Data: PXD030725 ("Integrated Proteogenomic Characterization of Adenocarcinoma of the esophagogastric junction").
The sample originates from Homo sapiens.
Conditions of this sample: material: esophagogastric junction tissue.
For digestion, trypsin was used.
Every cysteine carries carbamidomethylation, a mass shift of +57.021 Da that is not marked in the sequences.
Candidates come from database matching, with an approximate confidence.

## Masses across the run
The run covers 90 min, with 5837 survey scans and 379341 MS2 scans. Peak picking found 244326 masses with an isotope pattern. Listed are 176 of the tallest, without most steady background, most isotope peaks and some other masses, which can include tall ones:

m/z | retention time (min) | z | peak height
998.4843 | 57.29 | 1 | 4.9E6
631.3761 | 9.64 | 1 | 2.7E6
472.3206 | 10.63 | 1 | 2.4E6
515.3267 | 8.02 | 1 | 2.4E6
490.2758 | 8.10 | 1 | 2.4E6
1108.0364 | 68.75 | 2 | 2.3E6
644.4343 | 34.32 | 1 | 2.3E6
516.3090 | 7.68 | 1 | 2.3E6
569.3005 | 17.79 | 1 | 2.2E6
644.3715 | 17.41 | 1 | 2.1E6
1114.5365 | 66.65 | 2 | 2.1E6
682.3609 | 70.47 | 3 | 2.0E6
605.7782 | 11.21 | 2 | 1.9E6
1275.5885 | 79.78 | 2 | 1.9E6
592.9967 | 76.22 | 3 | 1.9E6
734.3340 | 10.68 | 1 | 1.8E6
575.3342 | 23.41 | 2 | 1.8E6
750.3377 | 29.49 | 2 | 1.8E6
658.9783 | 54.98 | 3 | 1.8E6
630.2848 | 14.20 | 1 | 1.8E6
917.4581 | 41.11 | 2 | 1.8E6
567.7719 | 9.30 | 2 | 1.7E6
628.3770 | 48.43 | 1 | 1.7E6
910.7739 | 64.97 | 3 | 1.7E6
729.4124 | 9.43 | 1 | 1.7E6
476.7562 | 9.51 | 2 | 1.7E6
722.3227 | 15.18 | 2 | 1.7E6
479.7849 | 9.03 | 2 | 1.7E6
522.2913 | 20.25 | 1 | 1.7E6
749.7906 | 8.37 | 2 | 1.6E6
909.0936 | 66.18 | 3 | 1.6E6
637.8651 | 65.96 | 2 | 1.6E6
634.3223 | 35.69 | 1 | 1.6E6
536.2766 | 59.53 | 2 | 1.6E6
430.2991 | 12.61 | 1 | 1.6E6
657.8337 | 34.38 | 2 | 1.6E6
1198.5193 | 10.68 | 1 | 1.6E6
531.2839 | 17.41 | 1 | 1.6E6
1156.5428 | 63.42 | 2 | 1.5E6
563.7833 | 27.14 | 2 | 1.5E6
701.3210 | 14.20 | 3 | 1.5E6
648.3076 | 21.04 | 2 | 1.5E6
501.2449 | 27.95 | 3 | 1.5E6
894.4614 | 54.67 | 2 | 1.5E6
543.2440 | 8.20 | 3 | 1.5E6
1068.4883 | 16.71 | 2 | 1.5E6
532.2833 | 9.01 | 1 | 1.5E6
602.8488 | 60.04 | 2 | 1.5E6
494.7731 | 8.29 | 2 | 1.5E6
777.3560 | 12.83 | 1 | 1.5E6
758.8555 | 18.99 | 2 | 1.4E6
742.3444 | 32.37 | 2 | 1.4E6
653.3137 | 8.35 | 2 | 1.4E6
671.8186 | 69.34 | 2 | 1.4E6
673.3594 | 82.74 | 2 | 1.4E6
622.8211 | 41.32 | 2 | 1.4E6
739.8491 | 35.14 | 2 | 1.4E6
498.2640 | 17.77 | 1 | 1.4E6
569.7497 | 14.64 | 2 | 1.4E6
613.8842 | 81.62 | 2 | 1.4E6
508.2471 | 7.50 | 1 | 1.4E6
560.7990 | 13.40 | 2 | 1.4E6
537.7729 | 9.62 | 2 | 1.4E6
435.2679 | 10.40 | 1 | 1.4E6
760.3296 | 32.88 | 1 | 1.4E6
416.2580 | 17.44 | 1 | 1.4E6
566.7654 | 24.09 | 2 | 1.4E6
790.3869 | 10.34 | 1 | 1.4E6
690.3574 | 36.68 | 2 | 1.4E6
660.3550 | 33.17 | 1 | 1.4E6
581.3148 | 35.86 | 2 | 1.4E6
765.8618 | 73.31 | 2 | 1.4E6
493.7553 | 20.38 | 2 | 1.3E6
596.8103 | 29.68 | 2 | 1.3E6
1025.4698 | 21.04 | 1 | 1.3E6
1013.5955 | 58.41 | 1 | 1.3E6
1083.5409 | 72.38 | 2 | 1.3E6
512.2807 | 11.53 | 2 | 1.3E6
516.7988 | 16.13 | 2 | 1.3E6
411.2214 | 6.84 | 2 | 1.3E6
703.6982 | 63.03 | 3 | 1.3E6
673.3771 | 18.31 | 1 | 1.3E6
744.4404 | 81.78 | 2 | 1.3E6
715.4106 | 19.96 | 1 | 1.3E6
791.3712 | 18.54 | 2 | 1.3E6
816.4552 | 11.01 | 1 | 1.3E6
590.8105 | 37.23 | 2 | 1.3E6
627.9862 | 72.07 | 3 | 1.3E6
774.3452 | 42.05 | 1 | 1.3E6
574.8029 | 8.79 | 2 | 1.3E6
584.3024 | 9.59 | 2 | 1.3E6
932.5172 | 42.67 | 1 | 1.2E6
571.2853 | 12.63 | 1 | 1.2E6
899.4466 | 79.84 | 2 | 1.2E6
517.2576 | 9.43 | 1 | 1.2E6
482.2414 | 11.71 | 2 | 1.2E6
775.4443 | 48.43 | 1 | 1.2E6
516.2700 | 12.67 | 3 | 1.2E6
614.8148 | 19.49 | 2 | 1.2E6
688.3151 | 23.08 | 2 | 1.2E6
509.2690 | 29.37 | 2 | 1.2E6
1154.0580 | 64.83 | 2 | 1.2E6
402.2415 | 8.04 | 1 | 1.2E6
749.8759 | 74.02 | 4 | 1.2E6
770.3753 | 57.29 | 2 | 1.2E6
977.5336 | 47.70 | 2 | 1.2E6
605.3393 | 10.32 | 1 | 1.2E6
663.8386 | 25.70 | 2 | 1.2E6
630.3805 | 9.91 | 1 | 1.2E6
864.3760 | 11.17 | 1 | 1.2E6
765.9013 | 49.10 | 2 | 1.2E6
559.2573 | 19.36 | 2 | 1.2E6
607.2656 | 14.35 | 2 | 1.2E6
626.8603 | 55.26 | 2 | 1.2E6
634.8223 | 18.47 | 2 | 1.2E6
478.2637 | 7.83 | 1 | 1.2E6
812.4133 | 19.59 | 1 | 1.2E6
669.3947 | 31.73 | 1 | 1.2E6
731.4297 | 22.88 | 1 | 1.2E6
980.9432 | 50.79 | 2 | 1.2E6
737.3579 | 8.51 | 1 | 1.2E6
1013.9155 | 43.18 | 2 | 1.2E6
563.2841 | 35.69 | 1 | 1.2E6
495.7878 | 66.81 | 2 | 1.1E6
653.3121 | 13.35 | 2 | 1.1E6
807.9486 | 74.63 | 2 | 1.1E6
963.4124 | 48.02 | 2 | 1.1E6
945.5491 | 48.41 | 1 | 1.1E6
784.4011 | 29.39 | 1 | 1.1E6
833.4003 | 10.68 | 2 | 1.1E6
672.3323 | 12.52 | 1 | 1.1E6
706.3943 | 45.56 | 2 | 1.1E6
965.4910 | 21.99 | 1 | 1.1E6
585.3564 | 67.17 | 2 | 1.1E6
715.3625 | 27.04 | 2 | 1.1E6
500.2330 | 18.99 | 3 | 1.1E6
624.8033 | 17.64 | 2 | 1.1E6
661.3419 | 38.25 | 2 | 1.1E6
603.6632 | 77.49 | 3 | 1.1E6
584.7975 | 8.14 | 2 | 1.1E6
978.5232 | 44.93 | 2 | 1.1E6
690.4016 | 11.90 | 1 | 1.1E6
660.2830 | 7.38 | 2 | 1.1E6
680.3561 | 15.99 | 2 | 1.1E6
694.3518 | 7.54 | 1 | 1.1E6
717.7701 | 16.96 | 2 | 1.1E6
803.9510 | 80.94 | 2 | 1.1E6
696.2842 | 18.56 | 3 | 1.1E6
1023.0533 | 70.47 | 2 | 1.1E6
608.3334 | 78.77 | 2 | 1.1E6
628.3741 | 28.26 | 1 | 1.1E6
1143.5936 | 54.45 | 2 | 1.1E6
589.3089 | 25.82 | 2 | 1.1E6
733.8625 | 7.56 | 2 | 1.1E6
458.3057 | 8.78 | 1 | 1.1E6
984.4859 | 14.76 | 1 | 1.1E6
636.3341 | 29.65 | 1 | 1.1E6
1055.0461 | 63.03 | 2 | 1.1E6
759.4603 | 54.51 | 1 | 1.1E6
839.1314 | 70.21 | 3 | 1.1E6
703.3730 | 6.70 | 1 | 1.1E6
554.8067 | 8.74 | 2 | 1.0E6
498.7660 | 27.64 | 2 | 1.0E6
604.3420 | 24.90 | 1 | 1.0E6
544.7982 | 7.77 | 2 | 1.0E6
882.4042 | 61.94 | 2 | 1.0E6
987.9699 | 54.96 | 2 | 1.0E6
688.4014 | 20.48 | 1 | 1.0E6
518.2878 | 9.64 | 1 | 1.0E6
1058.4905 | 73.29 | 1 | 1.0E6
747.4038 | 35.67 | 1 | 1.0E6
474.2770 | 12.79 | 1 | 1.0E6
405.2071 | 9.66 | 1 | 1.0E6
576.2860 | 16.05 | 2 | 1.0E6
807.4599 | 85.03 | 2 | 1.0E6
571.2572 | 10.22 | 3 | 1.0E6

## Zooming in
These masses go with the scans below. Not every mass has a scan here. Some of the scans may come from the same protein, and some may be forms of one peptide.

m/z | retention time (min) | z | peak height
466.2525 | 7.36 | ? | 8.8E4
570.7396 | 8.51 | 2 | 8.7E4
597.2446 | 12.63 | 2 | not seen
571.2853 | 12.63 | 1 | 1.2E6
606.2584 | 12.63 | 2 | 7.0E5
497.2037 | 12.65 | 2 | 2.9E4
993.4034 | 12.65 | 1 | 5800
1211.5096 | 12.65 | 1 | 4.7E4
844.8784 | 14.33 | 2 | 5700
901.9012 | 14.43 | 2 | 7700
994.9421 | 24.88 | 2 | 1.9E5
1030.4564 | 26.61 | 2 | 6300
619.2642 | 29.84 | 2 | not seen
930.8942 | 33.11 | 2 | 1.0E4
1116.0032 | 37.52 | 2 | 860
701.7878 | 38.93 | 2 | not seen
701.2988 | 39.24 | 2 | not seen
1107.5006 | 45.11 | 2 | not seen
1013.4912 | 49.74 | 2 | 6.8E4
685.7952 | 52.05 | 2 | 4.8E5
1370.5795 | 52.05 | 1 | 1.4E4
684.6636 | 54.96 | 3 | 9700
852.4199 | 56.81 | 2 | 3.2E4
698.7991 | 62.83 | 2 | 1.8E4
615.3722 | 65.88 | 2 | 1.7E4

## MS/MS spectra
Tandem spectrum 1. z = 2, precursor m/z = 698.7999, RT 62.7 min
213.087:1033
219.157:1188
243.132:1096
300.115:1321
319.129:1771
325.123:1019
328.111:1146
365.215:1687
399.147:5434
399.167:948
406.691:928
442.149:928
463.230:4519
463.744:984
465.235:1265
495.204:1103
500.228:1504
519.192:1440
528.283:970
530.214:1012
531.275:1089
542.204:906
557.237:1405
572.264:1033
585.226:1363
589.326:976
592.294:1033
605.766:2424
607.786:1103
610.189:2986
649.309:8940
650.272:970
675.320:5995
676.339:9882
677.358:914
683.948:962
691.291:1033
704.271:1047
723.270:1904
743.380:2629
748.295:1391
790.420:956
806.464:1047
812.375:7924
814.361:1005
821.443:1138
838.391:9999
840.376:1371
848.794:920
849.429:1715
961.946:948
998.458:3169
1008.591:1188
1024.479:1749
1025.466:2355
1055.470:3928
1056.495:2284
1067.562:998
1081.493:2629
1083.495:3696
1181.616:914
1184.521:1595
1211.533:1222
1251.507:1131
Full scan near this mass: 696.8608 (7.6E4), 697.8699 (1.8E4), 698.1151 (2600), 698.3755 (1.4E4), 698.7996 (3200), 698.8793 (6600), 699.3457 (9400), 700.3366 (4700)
Top candidate: (+26)-ADEGWYWCGVK 0.90
Protein: Polymeric immunoglobulin receptor (PIGR, P01833)
Annotation:
| m/z | ion |
|---|---|
| 649.31 | y5 |
| 812.38 | y6 |
| 399.15 | b4 |
| 463.23 | y4 |
| 1055.47 | y8 |
| 998.46 | y7 |
| 1184.52 | y9 |
| 557.24 | a5 |
| 748.30 | b6 |
| 585.23 | b5 |
| 213.09 | b2 |
| 650.27 | y10²⁺ |
| 406.69 | y6²⁺ |

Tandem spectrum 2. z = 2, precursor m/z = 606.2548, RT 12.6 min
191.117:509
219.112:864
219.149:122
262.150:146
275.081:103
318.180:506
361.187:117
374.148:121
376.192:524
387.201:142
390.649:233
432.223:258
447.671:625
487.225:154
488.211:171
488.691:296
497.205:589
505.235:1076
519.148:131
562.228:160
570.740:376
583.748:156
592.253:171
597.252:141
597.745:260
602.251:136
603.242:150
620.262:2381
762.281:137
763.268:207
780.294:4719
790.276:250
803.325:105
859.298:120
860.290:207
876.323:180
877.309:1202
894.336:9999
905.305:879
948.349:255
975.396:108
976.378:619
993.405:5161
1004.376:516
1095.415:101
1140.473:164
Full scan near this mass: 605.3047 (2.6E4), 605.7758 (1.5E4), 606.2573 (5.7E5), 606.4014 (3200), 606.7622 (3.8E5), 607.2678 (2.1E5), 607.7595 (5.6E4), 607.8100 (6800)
Top candidate: AFVNCDENSR 0.99
Protein: Polymeric immunoglobulin receptor (PIGR, P01833)
Annotation:
| m/z | ion |
|---|---|
| 894.34 | y7 |
| 993.41 | y8 |
| 780.29 | y6 |
| 620.26 | y5 |
| 877.31 | y7-NH3 |
| 505.24 | y4 |
| 219.11 | b2 |
| 447.67 | y7²⁺ |
| 976.38 | y8-NH3 |
| 497.21 | y8²⁺ |
| 376.19 | y3 |
| 191.12 | a2 |
| 318.18 | b3 |
| 570.74 | y9²⁺ |
| 488.69 | y8-NH3²⁺ |
| 597.75 | prec-NH3²⁺ |
| 432.22 | b4 |
| 390.65 | y6²⁺ |
| 763.27 | y6-NH3 |
| 876.32 | y7-H2O |
| 488.21 | y4-NH3 |
| 592.25 | b5 |
| 1140.47 | y9 |
| 562.23 | y9-NH3²⁺ |
| 487.23 | y4-H2O |
| 262.15 | y2 |
| 597.25 | prec-H2O²⁺ |
| 762.28 | y6-H2O |
| 602.25 | y5-H2O |
| 519.15 | internal NCDE |
| 374.15 | internal VNC |
| 361.19 | internal FVN |
| 975.40 | y8-H2O |
| 275.08 | internal NC |

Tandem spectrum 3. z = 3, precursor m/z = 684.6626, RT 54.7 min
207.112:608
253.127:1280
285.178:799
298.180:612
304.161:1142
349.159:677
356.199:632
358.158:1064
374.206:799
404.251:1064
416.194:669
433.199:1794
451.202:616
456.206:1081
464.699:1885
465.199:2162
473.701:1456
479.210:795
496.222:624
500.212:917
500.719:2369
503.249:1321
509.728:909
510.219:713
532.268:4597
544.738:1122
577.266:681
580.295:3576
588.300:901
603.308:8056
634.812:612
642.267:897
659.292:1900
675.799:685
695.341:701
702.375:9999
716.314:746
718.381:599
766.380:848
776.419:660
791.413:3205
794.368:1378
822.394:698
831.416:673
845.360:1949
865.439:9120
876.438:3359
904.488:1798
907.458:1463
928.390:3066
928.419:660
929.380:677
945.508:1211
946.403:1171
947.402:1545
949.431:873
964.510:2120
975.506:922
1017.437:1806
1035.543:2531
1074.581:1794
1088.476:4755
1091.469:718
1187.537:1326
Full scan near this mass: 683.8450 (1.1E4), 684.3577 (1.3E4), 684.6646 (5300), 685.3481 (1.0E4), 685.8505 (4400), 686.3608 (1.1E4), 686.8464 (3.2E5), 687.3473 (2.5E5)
Top candidate: (+26)-QGHFYGETAAVYVAVEER 0.85
Protein: Polymeric immunoglobulin receptor (PIGR, P01833)
Annotation:
| m/z | ion |
|---|---|
| 702.38 | y6 |
| 865.44 | y7 |
| 603.31 | y5 |
| 1088.48 | b10 |
| 532.27 | y4 |
| 928.39 | b8-H2O |
| 1035.54 | y9 |
| 500.72 | b9-NH3²⁺ |
| 465.20 | b8-NH3²⁺ |
| 964.51 | y8 |
| 845.36 | b7 |
| 659.29 | b5 |
| 464.70 | b8-H2O²⁺ |
| 1017.44 | b9 |
| 433.20 | y3 |
| 473.70 | b8²⁺ |
| 1187.54 | b11 |
| 946.40 | b8 |
| 304.16 | y2 |
| 544.74 | b10²⁺ |
| 358.16 | internal VEE |
| 500.21 | b9-H2O²⁺ |
| 642.27 | b5-NH3 |
| 479.21 | b4-NH3 |
| 716.31 | b6 |
| 675.80 | b12²⁺ |
| 349.16 | b3 |
| 929.38 | b8-NH3 |
| 496.22 | b4 |

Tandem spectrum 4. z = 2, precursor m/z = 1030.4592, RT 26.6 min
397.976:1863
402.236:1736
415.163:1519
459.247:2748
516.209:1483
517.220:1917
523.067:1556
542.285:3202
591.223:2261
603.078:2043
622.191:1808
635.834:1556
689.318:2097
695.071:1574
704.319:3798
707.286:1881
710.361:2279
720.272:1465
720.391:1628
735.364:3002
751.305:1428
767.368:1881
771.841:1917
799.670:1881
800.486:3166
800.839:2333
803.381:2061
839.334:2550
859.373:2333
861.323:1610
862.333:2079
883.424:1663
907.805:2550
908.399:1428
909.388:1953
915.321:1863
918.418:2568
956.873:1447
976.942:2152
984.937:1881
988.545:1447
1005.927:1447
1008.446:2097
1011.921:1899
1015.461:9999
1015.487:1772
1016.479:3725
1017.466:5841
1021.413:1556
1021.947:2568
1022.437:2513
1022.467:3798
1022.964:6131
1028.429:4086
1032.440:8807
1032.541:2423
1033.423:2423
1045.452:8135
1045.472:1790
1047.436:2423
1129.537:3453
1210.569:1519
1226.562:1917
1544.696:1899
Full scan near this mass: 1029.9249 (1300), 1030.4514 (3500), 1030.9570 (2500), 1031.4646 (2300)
Top candidate: WNNTGCQALPSQDEGPSKA 0.70
Protein: Polymeric immunoglobulin receptor (PIGR, P01833), if the peptide is right
Annotation:
| m/z | ion |
|---|---|
| 1015.46 | y10 |
| 1045.45 | b9 |
| 1028.43 | b9-NH3 |
| 918.42 | y9 |
| 1021.95 | prec-NH3²⁺ |
| 976.94 | b18-H2O²⁺ |
| 1544.70 | y15 |
| 402.24 | y4 |
| 861.32 | b7 |

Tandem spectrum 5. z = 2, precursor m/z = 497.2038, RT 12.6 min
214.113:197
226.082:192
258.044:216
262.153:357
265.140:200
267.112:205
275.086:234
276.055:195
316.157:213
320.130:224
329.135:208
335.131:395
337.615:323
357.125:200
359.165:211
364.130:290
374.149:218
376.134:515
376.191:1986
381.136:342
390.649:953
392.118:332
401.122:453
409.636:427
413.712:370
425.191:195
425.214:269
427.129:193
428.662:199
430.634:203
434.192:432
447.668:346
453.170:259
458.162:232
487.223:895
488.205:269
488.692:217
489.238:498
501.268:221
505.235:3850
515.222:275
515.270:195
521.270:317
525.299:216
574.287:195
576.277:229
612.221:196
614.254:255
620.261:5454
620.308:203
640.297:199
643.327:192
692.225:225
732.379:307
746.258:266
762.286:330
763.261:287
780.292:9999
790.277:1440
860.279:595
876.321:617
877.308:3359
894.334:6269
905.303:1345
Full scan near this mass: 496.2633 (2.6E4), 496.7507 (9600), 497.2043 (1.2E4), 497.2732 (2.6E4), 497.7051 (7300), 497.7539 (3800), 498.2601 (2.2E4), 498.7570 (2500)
Compared with scan 2, the neutral mass is about 218.10 Da lighter. The two peak together, so the shorter may have broken off the longer in the ion source. Shared peaks include that scan's y2, y3, y4, y5, y6, y6²⁺, y7 and y7²⁺. Moved by the same mass: that scan's b5 to 374.15 (b3 here).
Top candidate: VNCDENSR 0.99
Protein: Polymeric immunoglobulin receptor (PIGR, P01833)
Annotation:
| m/z | ion |
|---|---|
| 780.29 | y6 |
| 894.33 | y7 |
| 620.26 | y5 |
| 505.24 | y4 |
| 877.31 | y7-NH3 |
| 376.19 | y3 |
| 390.65 | y6²⁺ |
| 487.22 | y4-H2O |
| 876.32 | y7-H2O |
| 262.15 | y2 |
| 447.67 | y7²⁺ |
| 762.29 | y6-H2O |
| 763.26 | y6-NH3 |
| 374.15 | b3 |
| 488.69 | prec-NH3²⁺ |
| 359.17 | y3-NH3 |
| 357.13 | b3-NH3 |

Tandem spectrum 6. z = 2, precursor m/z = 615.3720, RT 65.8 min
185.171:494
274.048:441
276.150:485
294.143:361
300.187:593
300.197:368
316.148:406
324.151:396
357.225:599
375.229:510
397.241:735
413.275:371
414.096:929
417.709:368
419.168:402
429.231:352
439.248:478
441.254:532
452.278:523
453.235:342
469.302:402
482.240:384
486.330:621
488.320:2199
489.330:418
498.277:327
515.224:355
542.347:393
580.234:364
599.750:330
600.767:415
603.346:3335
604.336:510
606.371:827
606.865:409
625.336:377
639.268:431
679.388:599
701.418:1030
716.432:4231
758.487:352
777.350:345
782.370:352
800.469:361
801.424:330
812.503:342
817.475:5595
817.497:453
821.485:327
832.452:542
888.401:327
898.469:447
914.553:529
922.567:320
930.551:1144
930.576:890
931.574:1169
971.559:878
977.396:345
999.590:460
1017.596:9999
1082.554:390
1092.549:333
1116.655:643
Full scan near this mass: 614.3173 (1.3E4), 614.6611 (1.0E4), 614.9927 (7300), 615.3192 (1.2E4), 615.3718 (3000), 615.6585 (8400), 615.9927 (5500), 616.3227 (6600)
Top candidate: LVSLTLN(deam)LVTR 0.99
Protein: Polymeric immunoglobulin receptor (PIGR, P01833)
Annotation:
| m/z | ion |
|---|---|
| 1017.60 | y9 |
| 817.48 | y7 |
| 716.43 | y6 |
| 603.35 | y5 |
| 488.32 | y4 |
| 930.55 | y8 |
| 606.37 | prec-H2O²⁺ |
| 1116.66 | y10 |
| 357.23 | y3-H2O |
| 300.19 | b3 |
| 375.23 | y3 |
| 999.59 | y9-H2O |
| 606.87 | prec-NH3²⁺ |
| 413.28 | b4 |
| 429.23 | internal N(deam)LVT |

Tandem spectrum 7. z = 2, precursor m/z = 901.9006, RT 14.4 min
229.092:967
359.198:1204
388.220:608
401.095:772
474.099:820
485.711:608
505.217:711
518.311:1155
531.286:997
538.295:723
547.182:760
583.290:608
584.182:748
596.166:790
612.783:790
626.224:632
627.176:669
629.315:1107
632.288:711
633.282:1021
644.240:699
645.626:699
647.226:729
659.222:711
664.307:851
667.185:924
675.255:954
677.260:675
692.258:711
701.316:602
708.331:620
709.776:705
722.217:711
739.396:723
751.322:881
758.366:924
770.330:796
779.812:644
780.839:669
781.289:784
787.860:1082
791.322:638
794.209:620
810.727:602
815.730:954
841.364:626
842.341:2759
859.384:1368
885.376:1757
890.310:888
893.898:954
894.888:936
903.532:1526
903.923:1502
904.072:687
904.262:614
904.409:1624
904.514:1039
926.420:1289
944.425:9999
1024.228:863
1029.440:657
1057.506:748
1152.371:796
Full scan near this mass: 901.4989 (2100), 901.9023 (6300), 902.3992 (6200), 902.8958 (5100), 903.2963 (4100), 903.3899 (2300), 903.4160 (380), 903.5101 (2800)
Top candidate: NNTGCQALPSQDEGPSK 0.80
Protein: Polymeric immunoglobulin receptor (PIGR, P01833), if the peptide is right
Annotation:
| m/z | ion |
|---|---|
| 944.43 | y9 |
| 842.34 | b8-NH3 |
| 859.38 | b8 |
| 926.42 | y9-H2O |
| 787.86 | y15²⁺ |
| 229.09 | b2 |
| 675.26 | b6 |
| 1057.51 | y10 |
| 632.29 | y6 |
| 841.36 | b8-H2O |
| 388.22 | y4 |

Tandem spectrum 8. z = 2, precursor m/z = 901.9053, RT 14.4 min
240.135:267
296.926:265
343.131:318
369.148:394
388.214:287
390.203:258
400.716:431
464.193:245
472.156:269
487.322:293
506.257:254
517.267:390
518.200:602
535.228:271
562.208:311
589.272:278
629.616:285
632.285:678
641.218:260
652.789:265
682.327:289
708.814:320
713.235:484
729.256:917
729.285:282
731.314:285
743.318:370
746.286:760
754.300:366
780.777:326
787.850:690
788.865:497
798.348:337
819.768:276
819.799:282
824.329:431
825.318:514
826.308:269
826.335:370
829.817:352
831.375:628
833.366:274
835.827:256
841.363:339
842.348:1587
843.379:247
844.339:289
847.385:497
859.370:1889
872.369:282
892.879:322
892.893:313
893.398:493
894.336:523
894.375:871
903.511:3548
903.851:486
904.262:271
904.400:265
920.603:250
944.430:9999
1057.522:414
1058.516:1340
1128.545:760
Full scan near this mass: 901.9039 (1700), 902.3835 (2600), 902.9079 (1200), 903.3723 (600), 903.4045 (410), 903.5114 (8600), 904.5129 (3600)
Top candidate: NNTGCQALPSQDEGPSK 0.99
Protein: Polymeric immunoglobulin receptor (PIGR, P01833)
Annotation:
| m/z | ion |
|---|---|
| 944.43 | y9 |
| 859.37 | b8 |
| 842.35 | b8-NH3 |
| 729.26 | b7-NH3 |
| 746.29 | b7 |
| 1128.55 | y11 |
| 787.85 | y15²⁺ |
| 632.29 | y6 |
| 831.38 | a8 |
| 847.39 | y8 |
| 893.40 | prec-NH3²⁺ |
| 1057.52 | y10 |
| 369.15 | b4-H2O |
| 517.27 | y5 |
| 743.32 | y7-NH3 |
| 841.36 | b8-H2O |
| 708.81 | y13²⁺ |
| 892.89 | prec-H2O²⁺ |
| 388.21 | y4 |

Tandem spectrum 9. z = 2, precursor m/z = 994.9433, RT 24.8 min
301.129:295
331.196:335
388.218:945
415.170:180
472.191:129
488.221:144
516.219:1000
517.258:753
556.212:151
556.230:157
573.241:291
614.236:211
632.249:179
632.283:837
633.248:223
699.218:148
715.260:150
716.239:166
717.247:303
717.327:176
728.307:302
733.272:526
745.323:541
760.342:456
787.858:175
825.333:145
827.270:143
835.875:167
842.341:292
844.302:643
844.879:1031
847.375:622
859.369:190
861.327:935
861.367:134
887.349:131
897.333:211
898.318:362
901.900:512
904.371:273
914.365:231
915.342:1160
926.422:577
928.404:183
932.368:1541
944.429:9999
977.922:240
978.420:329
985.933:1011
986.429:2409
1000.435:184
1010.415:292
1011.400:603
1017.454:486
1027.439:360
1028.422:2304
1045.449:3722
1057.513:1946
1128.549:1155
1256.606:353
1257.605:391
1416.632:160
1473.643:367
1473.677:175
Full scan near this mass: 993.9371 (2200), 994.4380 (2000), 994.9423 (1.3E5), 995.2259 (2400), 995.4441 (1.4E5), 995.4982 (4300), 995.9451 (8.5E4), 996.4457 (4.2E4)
Against scan 8, this peptide measures about 186.08 Da heavier. Recurring here: that scan's y4, y5, y6, y8, y9, y10, y11 and y15²⁺. Shifted by that mass: that scan's b7 to 932.37 (b8 here), b8 to 1045.45 (b9 here).
Top candidate: WNNTGCQALPSQDEGPSK 0.99
Protein: Polymeric immunoglobulin receptor (PIGR, P01833)
Annotation:
| m/z | ion |
|---|---|
| 944.43 | y9 |
| 1045.45 | b9 |
| 986.43 | prec-NH3²⁺ |
| 1028.42 | b9-NH3 |
| 1057.51 | y10 |
| 932.37 | b8 |
| 915.34 | b8-NH3 |
| 1128.55 | y11 |
| 844.88 | y16²⁺ |
| 985.93 | prec-H2O²⁺ |
| 516.22 | b4 |
| 388.22 | y4 |
| 861.33 | b7 |
| 632.28 | y6 |
| 517.26 | y5 |
| 844.30 | b7-NH3 |
| 847.38 | y8 |
| 926.42 | y9-H2O |
| 733.27 | b6 |
| 901.90 | y17²⁺ |
| 1017.45 | a9 |
| 760.34 | y7 |
| 1257.61 | y12 iso1 |
| 1027.44 | b9-H2O |
| 1256.61 | y12 |
| 331.20 | y3 |
| 301.13 | b2 |
| 573.24 | b5 |
| 904.37 | a8 |
| 914.37 | b8-H2O |
| 614.24 | internal PSQDEG |
| 415.17 | b3 |
| 787.86 | y15²⁺ |
| 1473.68 | y14 |
| 835.88 | y16-H2O²⁺ |
| 716.24 | b6-NH3 |
| 1416.63 | y13 |
| 556.21 | b5-NH3 |
| 715.26 | b6-H2O |
| 488.22 | a4 |

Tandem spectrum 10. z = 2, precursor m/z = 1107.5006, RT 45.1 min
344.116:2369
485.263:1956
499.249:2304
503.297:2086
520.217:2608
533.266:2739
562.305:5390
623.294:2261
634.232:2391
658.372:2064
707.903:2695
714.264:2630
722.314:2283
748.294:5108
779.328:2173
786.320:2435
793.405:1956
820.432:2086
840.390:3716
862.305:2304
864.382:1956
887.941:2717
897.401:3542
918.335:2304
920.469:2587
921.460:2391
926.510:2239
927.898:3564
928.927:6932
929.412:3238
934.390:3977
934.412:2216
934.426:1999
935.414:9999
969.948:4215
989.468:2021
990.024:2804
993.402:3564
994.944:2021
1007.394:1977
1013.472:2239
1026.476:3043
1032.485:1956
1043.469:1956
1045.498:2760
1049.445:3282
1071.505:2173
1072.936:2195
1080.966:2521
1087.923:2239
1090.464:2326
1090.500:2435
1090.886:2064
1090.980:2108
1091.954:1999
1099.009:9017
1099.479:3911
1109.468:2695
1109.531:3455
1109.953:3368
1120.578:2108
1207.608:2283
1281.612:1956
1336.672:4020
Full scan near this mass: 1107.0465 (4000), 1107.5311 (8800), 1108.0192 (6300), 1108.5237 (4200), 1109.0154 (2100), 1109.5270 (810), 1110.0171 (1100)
Top candidate: EFGANDNMGASSITQETSLGGK 0.60
Protein: Polymeric immunoglobulin receptor (PIGR, P01833), if the peptide is right
Annotation:
| m/z | ion |
|---|---|
| 1099.01 | prec-NH3²⁺ |
| 748.29 | b7 |
| 920.47 | y9 |
| 862.31 | b8-NH3 |
| 918.34 | b9-H2O |
| 1207.61 | y12 |
| 1120.58 | y11 |
| 1007.39 | b10 |

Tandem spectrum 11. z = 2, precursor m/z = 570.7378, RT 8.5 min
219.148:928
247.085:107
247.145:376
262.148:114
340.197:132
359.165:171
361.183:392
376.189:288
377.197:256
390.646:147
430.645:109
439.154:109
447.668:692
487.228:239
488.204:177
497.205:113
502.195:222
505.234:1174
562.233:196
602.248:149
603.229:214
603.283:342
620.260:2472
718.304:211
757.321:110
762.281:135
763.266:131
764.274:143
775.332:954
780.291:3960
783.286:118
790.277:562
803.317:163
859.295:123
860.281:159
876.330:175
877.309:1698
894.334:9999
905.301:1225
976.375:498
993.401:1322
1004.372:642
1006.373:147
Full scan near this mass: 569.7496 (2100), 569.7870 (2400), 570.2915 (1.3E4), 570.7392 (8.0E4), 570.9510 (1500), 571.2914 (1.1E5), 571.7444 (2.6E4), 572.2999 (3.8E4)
Compared with scan 2, this peptide measures about 71.03 Da lighter. Shared peaks include that scan's y4, y5, y6, y6²⁺, y7, y7²⁺, y8 and y8²⁺. Moved by the same mass: scan 2's b3 to 247.15 (b2 here), b4 to 361.18 (b3 here).
Top candidate: FVNCDENSR 0.99
Protein: Polymeric immunoglobulin receptor (PIGR, P01833)
Annotation:
| m/z | ion |
|---|---|
| 894.33 | y7 |
| 780.29 | y6 |
| 620.26 | y5 |
| 877.31 | y7-NH3 |
| 993.40 | y8 |
| 505.23 | y4 |
| 219.15 | a2 |
| 447.67 | y7²⁺ |
| 976.38 | y8-NH3 |
| 361.18 | b3 |
| 247.15 | b2 |
| 376.19 | y3 |
| 487.23 | y4-H2O |
| 603.23 | y5-NH3 |
| 562.23 | prec-NH3²⁺ |
| 488.20 | y4-NH3 |
| 876.33 | y7-H2O |
| 359.17 | y3-NH3 |
| 602.25 | y5-H2O |
| 390.65 | y6²⁺ |
| 762.28 | y6-H2O |
| 763.27 | y6-NH3 |
| 262.15 | y2 |
| 497.21 | y8²⁺ |
| 439.15 | y7-NH3²⁺ |

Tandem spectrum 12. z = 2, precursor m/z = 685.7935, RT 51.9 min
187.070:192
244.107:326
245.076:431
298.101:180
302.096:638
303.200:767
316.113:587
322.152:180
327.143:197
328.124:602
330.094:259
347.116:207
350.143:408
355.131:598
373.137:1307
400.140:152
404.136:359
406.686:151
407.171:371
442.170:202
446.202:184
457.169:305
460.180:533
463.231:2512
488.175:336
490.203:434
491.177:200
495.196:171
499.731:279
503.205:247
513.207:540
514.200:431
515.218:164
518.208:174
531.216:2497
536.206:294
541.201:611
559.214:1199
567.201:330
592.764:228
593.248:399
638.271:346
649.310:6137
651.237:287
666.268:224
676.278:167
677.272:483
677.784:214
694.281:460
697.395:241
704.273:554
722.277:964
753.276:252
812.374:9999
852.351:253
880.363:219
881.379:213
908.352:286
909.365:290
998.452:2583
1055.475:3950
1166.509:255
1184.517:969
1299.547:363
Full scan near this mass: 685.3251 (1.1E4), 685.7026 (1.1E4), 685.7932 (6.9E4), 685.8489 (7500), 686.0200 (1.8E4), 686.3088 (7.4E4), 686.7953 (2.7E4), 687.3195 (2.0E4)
Compared with scan 1, this peptide measures about 26.01 Da lighter. Shared peaks include that scan's y4, y5, y6, y6²⁺, y7, y8 and y9. Moved by the same mass: scan 1's b2 to 187.07, b4 to 373.14, b5 to 559.21, b6 to 722.28.
Top candidate: ADEGWYWCGVK 0.99
Protein: Polymeric immunoglobulin receptor (PIGR, P01833)
Annotation:
| m/z | ion |
|---|---|
| 812.37 | y6 |
| 649.31 | y5 |
| 1055.48 | y8 |
| 998.45 | y7 |
| 463.23 | y4 |
| 531.22 | a5 |
| 373.14 | b4 |
| 559.21 | b5 |
| 1184.52 | y9 |
| 722.28 | b6 |
| 303.20 | y3 |
| 302.10 | internal DEG |
| 541.20 | b5-H2O |
| 355.13 | b4-H2O |
| 316.11 | b3 |
| 704.27 | b6-H2O |
| 677.27 | prec-NH3²⁺ |
| 694.28 | a6 |
| 245.08 | internal DE |
| 593.25 | internal GWYW |
| 407.17 | internal GWY |
| 1299.55 | y10 |
| 404.14 | internal WCG |
| 488.18 | internal DEGW |
| 567.20 | internal YWCG |
| 244.11 | internal GW |
| 908.35 | b7 |
| 499.73 | y7²⁺ |
| 1166.51 | y9-H2O |
| 503.21 | internal WCGV |
| 592.76 | y9²⁺ |
| 880.36 | a7 |
| 347.12 | internal WC |
| 187.07 | b2 |
| 446.20 | y4-NH3 |
| 298.10 | b3-H2O |
| 406.69 | y6²⁺ |

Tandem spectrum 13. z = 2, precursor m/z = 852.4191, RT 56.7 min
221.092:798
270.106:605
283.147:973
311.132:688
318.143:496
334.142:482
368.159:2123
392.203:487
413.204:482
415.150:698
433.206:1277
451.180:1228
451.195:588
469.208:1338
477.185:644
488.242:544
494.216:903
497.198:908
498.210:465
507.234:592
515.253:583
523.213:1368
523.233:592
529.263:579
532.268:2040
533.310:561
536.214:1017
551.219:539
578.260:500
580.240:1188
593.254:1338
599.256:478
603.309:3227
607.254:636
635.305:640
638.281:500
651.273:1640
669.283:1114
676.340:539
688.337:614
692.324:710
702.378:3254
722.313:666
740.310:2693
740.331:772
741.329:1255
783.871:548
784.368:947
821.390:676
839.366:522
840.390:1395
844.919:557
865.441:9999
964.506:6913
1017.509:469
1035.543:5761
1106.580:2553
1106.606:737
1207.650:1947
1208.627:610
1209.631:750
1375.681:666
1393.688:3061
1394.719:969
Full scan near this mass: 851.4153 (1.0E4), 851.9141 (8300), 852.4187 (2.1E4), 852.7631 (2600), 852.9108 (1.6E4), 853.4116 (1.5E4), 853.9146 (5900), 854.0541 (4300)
Compared with scan 3, this peptide measures about 348.14 Da lighter. Shared peaks include scan 3's y3, y4, y5, y6, y7, y8 and y9. Shifted by that mass: that scan's b9 to 669.28 (b6 here), b10 to 740.33 (b7 here).
Top candidate: FYGETAAVYVAVEER 0.99
Protein: Polymeric immunoglobulin receptor (PIGR, P01833)
Annotation:
| m/z | ion |
|---|---|
| 865.44 | y7 |
| 964.51 | y8 |
| 1035.54 | y9 |
| 702.38 | y6 |
| 603.31 | y5 |
| 1393.69 | y13 |
| 1106.58 | y10 |
| 368.16 | b3 |
| 532.27 | y4 |
| 1207.65 | y11 |
| 651.27 | b6-H2O |
| 469.21 | a4 |
| 433.21 | y3 |
| 451.18 | internal YGET |
| 580.24 | b5-H2O |
| 669.28 | b6 |
| 283.15 | a2 |
| 497.20 | b4 |
| 221.09 | internal YG |
| 740.33 | b7 |
| 821.39 | b8-H2O |
| 722.31 | b7-H2O |
| 1375.68 | y13-H2O |
| 688.34 | y13-H2O²⁺ |
| 515.25 | y4-NH3 |

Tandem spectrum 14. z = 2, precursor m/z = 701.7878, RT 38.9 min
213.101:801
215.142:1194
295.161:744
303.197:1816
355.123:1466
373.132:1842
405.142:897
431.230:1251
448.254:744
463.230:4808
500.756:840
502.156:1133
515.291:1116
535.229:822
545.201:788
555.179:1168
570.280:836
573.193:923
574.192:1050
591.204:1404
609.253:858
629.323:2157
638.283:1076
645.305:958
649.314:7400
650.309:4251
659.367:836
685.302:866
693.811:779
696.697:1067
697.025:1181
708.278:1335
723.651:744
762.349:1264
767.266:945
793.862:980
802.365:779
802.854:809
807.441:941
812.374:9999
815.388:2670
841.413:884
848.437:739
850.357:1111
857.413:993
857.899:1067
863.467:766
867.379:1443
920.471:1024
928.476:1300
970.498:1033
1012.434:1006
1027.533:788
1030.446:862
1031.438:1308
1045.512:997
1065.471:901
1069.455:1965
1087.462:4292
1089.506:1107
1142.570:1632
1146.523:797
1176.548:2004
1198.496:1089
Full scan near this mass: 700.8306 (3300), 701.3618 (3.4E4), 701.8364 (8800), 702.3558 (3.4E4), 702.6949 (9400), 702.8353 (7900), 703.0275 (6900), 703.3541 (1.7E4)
Compared with scan 12, the neutral mass is about 31.99 Da heavier. The peaks in common include scan 12's b4, y3, y4, y5 and y6. Shifted by that mass: scan 12's b5 to 591.20, y7 to 1030.45, y8 to 1087.46.
Top candidate: ADEGW(diox)YWCGVK 0.90
Protein: Polymeric immunoglobulin receptor (PIGR, P01833)
Annotation:
| m/z | ion |
|---|---|
| 812.37 | y6 |
| 649.31 | y5 |
| 463.23 | y4 |
| 1087.46 | y8 |
| 373.13 | b4 |
| 303.20 | y3 |
| 355.12 | b4-H2O |
| 591.20 | b5 |
| 1198.50 | y9-H2O |
| 573.19 | b5-H2O |
| 405.14 | internal EGW(diox) |
| 1030.45 | y7 |

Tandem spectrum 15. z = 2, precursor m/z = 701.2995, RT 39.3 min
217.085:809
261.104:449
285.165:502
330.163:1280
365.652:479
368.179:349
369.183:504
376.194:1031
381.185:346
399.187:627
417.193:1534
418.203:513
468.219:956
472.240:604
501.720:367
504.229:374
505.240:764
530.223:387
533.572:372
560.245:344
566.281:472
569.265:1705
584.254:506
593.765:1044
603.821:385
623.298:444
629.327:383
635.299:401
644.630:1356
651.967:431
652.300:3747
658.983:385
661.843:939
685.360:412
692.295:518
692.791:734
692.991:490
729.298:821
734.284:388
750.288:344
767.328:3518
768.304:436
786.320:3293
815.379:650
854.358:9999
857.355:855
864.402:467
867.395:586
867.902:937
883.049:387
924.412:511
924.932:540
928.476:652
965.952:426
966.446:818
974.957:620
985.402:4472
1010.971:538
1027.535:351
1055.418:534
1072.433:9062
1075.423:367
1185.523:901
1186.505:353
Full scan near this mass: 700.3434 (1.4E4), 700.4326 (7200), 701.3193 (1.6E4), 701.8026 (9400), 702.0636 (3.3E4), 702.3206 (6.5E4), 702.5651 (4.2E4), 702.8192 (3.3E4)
Top candidate: TDISMSDFENSR 0.99
Protein: Polymeric immunoglobulin receptor (PIGR, P01833)
Annotation:
| m/z | ion |
|---|---|
| 854.36 | y7 |
| 1072.43 | y9 |
| 985.40 | y8 |
| 652.30 | y5 |
| 767.33 | y6 |
| 417.19 | b4 |
| 330.16 | b3 |
| 376.19 | y3 |
| 1185.52 | y10 |
| 217.09 | b2 |
| 505.24 | y4 |
| 692.79 | prec-NH3²⁺ |
| 399.19 | b4-H2O |
| 1055.42 | y9-NH3 |
| 692.30 | prec-H2O²⁺ |
| 584.25 | y10-H2O²⁺ |
| 530.22 | b5-H2O |
| 750.29 | b7 |

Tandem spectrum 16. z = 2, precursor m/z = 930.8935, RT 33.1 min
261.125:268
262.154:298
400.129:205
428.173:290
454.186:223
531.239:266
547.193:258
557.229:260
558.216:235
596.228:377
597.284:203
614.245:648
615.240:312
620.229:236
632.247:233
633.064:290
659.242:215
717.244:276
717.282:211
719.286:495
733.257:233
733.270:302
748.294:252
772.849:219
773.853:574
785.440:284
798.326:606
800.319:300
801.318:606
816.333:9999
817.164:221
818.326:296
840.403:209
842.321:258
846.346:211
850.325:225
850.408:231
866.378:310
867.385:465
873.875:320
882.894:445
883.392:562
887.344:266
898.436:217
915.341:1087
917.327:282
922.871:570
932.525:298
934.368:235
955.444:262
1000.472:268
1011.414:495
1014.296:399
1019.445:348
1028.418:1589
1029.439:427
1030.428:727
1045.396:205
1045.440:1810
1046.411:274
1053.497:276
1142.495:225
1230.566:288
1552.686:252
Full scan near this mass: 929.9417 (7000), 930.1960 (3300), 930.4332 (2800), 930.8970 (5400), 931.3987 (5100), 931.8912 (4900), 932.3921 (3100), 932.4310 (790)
Compared with scan 9, the neutral mass is about 128.10 Da lighter. The peaks in common include scan 9's b6 and b9. Shifted by that mass: that scan's y7 to 632.25 (y6 here), y8 to 719.29 (y7 here), y9 to 816.33 (y8 here), y11 to 1000.47 (y10 here).
Top candidate: WNNTGCQALPSQDEGPS 0.90
Protein: Polymeric immunoglobulin receptor (PIGR, P01833)
Annotation:
| m/z | ion |
|---|---|
| 816.33 | y8 |
| 1045.44 | b9 |
| 1028.42 | b9-NH3 |
| 915.34 | b8-NH3 |
| 614.25 | y6-H2O |
| 798.33 | y8-H2O |
| 719.29 | y7 |
| 733.27 | b6 |
| 428.17 | internal PSQD |
| 1000.47 | y10 |
| 632.25 | y6 |
| 1142.50 | b10 |

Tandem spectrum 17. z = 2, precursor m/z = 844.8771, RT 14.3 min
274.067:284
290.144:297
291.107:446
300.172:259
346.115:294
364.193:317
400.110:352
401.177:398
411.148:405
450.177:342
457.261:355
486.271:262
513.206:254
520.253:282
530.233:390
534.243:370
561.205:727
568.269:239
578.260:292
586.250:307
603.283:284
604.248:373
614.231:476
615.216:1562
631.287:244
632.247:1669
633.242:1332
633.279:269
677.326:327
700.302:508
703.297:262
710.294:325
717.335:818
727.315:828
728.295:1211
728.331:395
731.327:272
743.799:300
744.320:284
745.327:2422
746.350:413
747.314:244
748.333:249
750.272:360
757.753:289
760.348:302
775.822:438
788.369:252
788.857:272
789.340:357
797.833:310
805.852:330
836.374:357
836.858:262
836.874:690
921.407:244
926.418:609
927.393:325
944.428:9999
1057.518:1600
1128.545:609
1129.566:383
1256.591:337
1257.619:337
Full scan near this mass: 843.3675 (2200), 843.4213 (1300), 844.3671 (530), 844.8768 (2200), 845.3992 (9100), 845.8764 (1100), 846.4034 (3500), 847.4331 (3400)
Compared with scan 8, this peptide measures about 114.06 Da lighter. Recurring here: that scan's y9, y10 and y11. Shifted by that mass: scan 8's b8 to 745.33 (b7 here).
Top candidate: NTGCQALPSQDEGPSK 0.90
Protein: Polymeric immunoglobulin receptor (PIGR, P01833)
Annotation:
| m/z | ion |
|---|---|
| 944.43 | y9 |
| 745.33 | b7 |
| 632.25 | b6 |
| 1057.52 | y10 |
| 615.22 | b6-NH3 |
| 728.30 | b7-NH3 |
| 727.32 | b7-H2O |
| 717.34 | a7 |
| 561.21 | b5 |
| 836.87 | prec-NH3²⁺ iso1 |
| 926.42 | y9-H2O |
| 1128.55 | y11 |
| 700.30 | y13-NH3²⁺ |
| 614.23 | b6-H2O |
| 728.33 | y14-H2O²⁺ |
| 604.25 | a6 |
| 836.37 | prec-NH3²⁺ |
| 1256.59 | y12 |
| 927.39 | y9-NH3 |
| 760.35 | y7 |
| 346.12 | internal GCQ |
| 520.25 | y10-H2O²⁺ |

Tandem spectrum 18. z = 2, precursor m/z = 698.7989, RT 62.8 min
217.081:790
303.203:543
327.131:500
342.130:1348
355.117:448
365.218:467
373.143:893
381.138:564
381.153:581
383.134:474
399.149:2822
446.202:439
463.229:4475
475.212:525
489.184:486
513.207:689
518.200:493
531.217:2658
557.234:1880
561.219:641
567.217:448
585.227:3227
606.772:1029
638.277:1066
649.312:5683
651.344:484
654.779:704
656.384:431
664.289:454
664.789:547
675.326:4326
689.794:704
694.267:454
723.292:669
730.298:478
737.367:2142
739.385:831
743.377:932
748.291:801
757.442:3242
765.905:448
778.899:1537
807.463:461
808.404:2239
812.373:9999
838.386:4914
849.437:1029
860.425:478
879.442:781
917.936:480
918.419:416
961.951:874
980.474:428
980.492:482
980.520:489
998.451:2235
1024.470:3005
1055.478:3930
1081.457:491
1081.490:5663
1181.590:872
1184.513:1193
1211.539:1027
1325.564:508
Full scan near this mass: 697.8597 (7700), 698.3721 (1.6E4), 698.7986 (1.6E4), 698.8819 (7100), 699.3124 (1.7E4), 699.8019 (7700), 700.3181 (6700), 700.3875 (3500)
Same precursor as scan 1 and at about the same time. The peaks in common include that scan's b5, b6, y4, y5, y6, y7, y8 and y9.
Top candidate: (+26)-ADEGWYWCGVK 0.85
Protein: Polymeric immunoglobulin receptor (PIGR, P01833)
Annotation:
| m/z | ion |
|---|---|
| 812.37 | y6 |
| 649.31 | y5 |
| 463.23 | y4 |
| 1055.48 | y8 |
| 585.23 | b5 |
| 399.15 | b4 |
| 998.45 | y7 |
| 557.23 | a5 |
| 342.13 | b3 |
| 1184.51 | y9 |
| 748.29 | b6 |
| 689.79 | prec-H2O²⁺ |
| 381.14 | b4-H2O |
| 303.20 | y3 |
| 567.22 | b5-H2O |
| 446.20 | y4-NH3 |

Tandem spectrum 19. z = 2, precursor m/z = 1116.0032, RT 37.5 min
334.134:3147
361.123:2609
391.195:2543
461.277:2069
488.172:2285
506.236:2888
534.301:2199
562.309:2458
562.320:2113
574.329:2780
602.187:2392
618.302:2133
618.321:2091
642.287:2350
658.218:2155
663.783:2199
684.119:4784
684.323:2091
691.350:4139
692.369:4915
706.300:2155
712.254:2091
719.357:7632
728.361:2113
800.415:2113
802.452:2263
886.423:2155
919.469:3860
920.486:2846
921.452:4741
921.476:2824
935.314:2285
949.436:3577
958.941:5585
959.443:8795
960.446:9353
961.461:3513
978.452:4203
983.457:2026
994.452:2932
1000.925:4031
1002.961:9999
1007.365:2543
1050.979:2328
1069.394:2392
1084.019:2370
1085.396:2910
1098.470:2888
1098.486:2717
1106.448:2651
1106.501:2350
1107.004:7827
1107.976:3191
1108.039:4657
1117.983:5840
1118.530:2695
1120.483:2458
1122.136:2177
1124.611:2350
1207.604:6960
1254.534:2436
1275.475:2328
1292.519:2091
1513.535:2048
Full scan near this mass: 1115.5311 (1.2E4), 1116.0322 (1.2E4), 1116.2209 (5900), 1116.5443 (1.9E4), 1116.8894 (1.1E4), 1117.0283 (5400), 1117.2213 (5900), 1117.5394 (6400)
Top candidate: EFGANDNM(ox)GASSITQETSLGGK via the M+1 peak 0.70
Protein: Polymeric immunoglobulin receptor (PIGR, P01833), if the peptide is right
Annotation:
| m/z | ion |
|---|---|
| 1107.00 | prec-NH3²⁺ |
| 1207.60 | y12 |
| 691.35 | y7 |
| 334.13 | b3 |
| 920.49 | y9 |
| 1106.50 | prec-H2O²⁺ |
| 1050.98 | y21²⁺ |
| 935.31 | b9-NH3 |
| 562.32 | y6 |
| 1292.52 | b13-H2O |
| 461.28 | y5 |

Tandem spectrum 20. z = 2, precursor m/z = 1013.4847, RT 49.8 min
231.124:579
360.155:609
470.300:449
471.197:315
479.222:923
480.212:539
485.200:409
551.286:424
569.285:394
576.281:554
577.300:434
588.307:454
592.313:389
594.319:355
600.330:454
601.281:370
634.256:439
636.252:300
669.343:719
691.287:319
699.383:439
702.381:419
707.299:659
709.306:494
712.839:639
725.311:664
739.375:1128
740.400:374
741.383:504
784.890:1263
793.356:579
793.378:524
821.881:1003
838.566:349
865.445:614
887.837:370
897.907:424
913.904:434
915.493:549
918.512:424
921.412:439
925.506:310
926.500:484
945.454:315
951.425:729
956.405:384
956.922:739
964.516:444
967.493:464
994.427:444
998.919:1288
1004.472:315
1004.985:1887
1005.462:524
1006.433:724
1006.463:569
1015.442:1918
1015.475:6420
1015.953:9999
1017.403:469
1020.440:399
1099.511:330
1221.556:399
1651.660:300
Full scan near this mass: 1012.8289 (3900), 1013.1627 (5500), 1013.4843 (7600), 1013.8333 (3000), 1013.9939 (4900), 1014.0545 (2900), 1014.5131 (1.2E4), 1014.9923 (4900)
Relative to scan 3, this peptide measures about 26.01 Da lighter. Recurring here: scan 3's y6, y7 and y8.
Top candidate: QGHFYGETAAVYVAVEER 0.60; else AFTHSSSLNNHMRTHSAK 0.10
Another sequence also explains some of the peaks.
Protein: Polymeric immunoglobulin receptor (PIGR, P01833), if the peptide is right
Annotation for the first candidate:
| m/z | ion |
|---|---|
| 1004.99 | prec-NH3²⁺ |
| 865.45 | y7 |
| 964.52 | y8 |
| 702.38 | y6 |
| 1004.47 | prec-H2O²⁺ |

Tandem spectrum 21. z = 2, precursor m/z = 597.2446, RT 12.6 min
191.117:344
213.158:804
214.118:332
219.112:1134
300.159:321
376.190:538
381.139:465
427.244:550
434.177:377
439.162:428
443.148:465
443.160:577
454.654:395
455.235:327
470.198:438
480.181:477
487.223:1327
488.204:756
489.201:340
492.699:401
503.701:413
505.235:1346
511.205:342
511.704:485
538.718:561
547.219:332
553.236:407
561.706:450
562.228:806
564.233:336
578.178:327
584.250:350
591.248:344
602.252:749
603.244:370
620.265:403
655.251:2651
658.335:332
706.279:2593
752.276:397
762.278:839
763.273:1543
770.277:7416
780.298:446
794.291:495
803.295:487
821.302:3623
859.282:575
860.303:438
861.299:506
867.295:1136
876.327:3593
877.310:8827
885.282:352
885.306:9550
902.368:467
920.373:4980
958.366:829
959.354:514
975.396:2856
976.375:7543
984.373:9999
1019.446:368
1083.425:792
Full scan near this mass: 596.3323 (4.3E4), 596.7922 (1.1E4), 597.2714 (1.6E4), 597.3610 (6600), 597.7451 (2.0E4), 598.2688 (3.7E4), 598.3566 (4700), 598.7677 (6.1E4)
Top candidate: not identified

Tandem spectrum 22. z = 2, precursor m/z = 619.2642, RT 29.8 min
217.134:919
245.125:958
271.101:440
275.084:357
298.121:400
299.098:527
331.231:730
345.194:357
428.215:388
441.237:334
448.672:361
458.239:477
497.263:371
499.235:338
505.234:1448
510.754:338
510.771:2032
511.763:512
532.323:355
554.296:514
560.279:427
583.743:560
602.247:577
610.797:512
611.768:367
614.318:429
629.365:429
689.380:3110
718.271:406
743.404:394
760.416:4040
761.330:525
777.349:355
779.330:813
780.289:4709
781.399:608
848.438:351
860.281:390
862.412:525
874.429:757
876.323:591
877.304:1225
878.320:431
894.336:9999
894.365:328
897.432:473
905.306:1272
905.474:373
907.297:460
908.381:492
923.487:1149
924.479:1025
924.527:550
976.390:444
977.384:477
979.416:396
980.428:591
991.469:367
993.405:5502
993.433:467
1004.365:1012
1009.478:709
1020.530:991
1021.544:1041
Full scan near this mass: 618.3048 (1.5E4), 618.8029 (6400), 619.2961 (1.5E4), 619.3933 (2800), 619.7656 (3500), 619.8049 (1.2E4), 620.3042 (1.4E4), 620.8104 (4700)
Compared with scan 2, this peptide measures about 26.02 Da heavier. Recurring here: that scan's y4, y6, y7 and y8. Moved by the same mass: scan 2's b2 to 245.13, b4 to 458.24.
Top candidate: (+26)-AFVNCDENSR 0.80
Protein: Polymeric immunoglobulin receptor (PIGR, P01833), if the peptide is right
Annotation:
| m/z | ion |
|---|---|
| 894.34 | y7 |
| 993.41 | y8 |
| 780.29 | y6 |
| 505.23 | y4 |
| 877.30 | y7-NH3 |
| 245.13 | b2 |
| 217.13 | a2 |
| 876.32 | y7-H2O |
| 602.25 | y5-H2O |
| 458.24 | b4 |
| 976.39 | b8 |

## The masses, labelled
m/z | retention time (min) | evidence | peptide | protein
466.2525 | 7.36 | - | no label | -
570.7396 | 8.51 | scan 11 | FVNCDENSR | PIGR
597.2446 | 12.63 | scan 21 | no label | -
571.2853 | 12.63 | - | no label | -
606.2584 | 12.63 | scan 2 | AFVNCDENSR | PIGR
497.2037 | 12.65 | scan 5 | VNCDENSR | PIGR
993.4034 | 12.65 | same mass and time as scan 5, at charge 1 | VNCDENSR | PIGR
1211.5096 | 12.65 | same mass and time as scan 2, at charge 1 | AFVNCDENSR | PIGR
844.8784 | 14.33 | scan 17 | NTGCQALPSQDEGPSK | PIGR
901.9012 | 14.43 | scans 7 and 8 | NNTGCQALPSQDEGPSK | PIGR
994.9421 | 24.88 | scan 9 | WNNTGCQALPSQDEGPSK | PIGR
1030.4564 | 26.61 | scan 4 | WNNTGCQALPSQDEGPSKA (uncertain) | PIGR, if the peptide is right
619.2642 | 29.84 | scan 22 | (+26)-AFVNCDENSR (uncertain) | PIGR, if the peptide is right
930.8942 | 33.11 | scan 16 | WNNTGCQALPSQDEGPS | PIGR
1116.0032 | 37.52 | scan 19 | EFGANDNM(ox)GASSITQETSLGGK via the M+1 peak (uncertain) | PIGR, if the peptide is right
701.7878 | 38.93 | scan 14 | ADEGW(diox)YWCGVK | PIGR
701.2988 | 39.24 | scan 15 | TDISMSDFENSR | PIGR
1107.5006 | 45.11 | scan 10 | EFGANDNMGASSITQETSLGGK (uncertain) | PIGR, if the peptide is right
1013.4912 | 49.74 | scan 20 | QGHFYGETAAVYVAVEER (uncertain) | PIGR, if the peptide is right
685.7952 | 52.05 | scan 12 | ADEGWYWCGVK | PIGR
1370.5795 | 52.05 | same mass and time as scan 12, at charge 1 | ADEGWYWCGVK | PIGR
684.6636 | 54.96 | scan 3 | (+26)-QGHFYGETAAVYVAVEER | PIGR
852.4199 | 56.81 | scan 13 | FYGETAAVYVAVEER | PIGR
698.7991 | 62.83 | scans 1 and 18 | (+26)-ADEGWYWCGVK | PIGR
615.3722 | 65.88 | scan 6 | LVSLTLN(deam)LVTR | PIGR

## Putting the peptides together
- Scans 1, 2, 3, 5, 6, 8, 9, 11, 12, 13, 14, 15, 16, 17 and 18: 12 peptides of Polymeric immunoglobulin receptor (PIGR, P01833). These scans cover residues 498-565 and 679-690 of its 764 residues. Scans 4, 7, 10, 19, 20 and 22 may belong here too.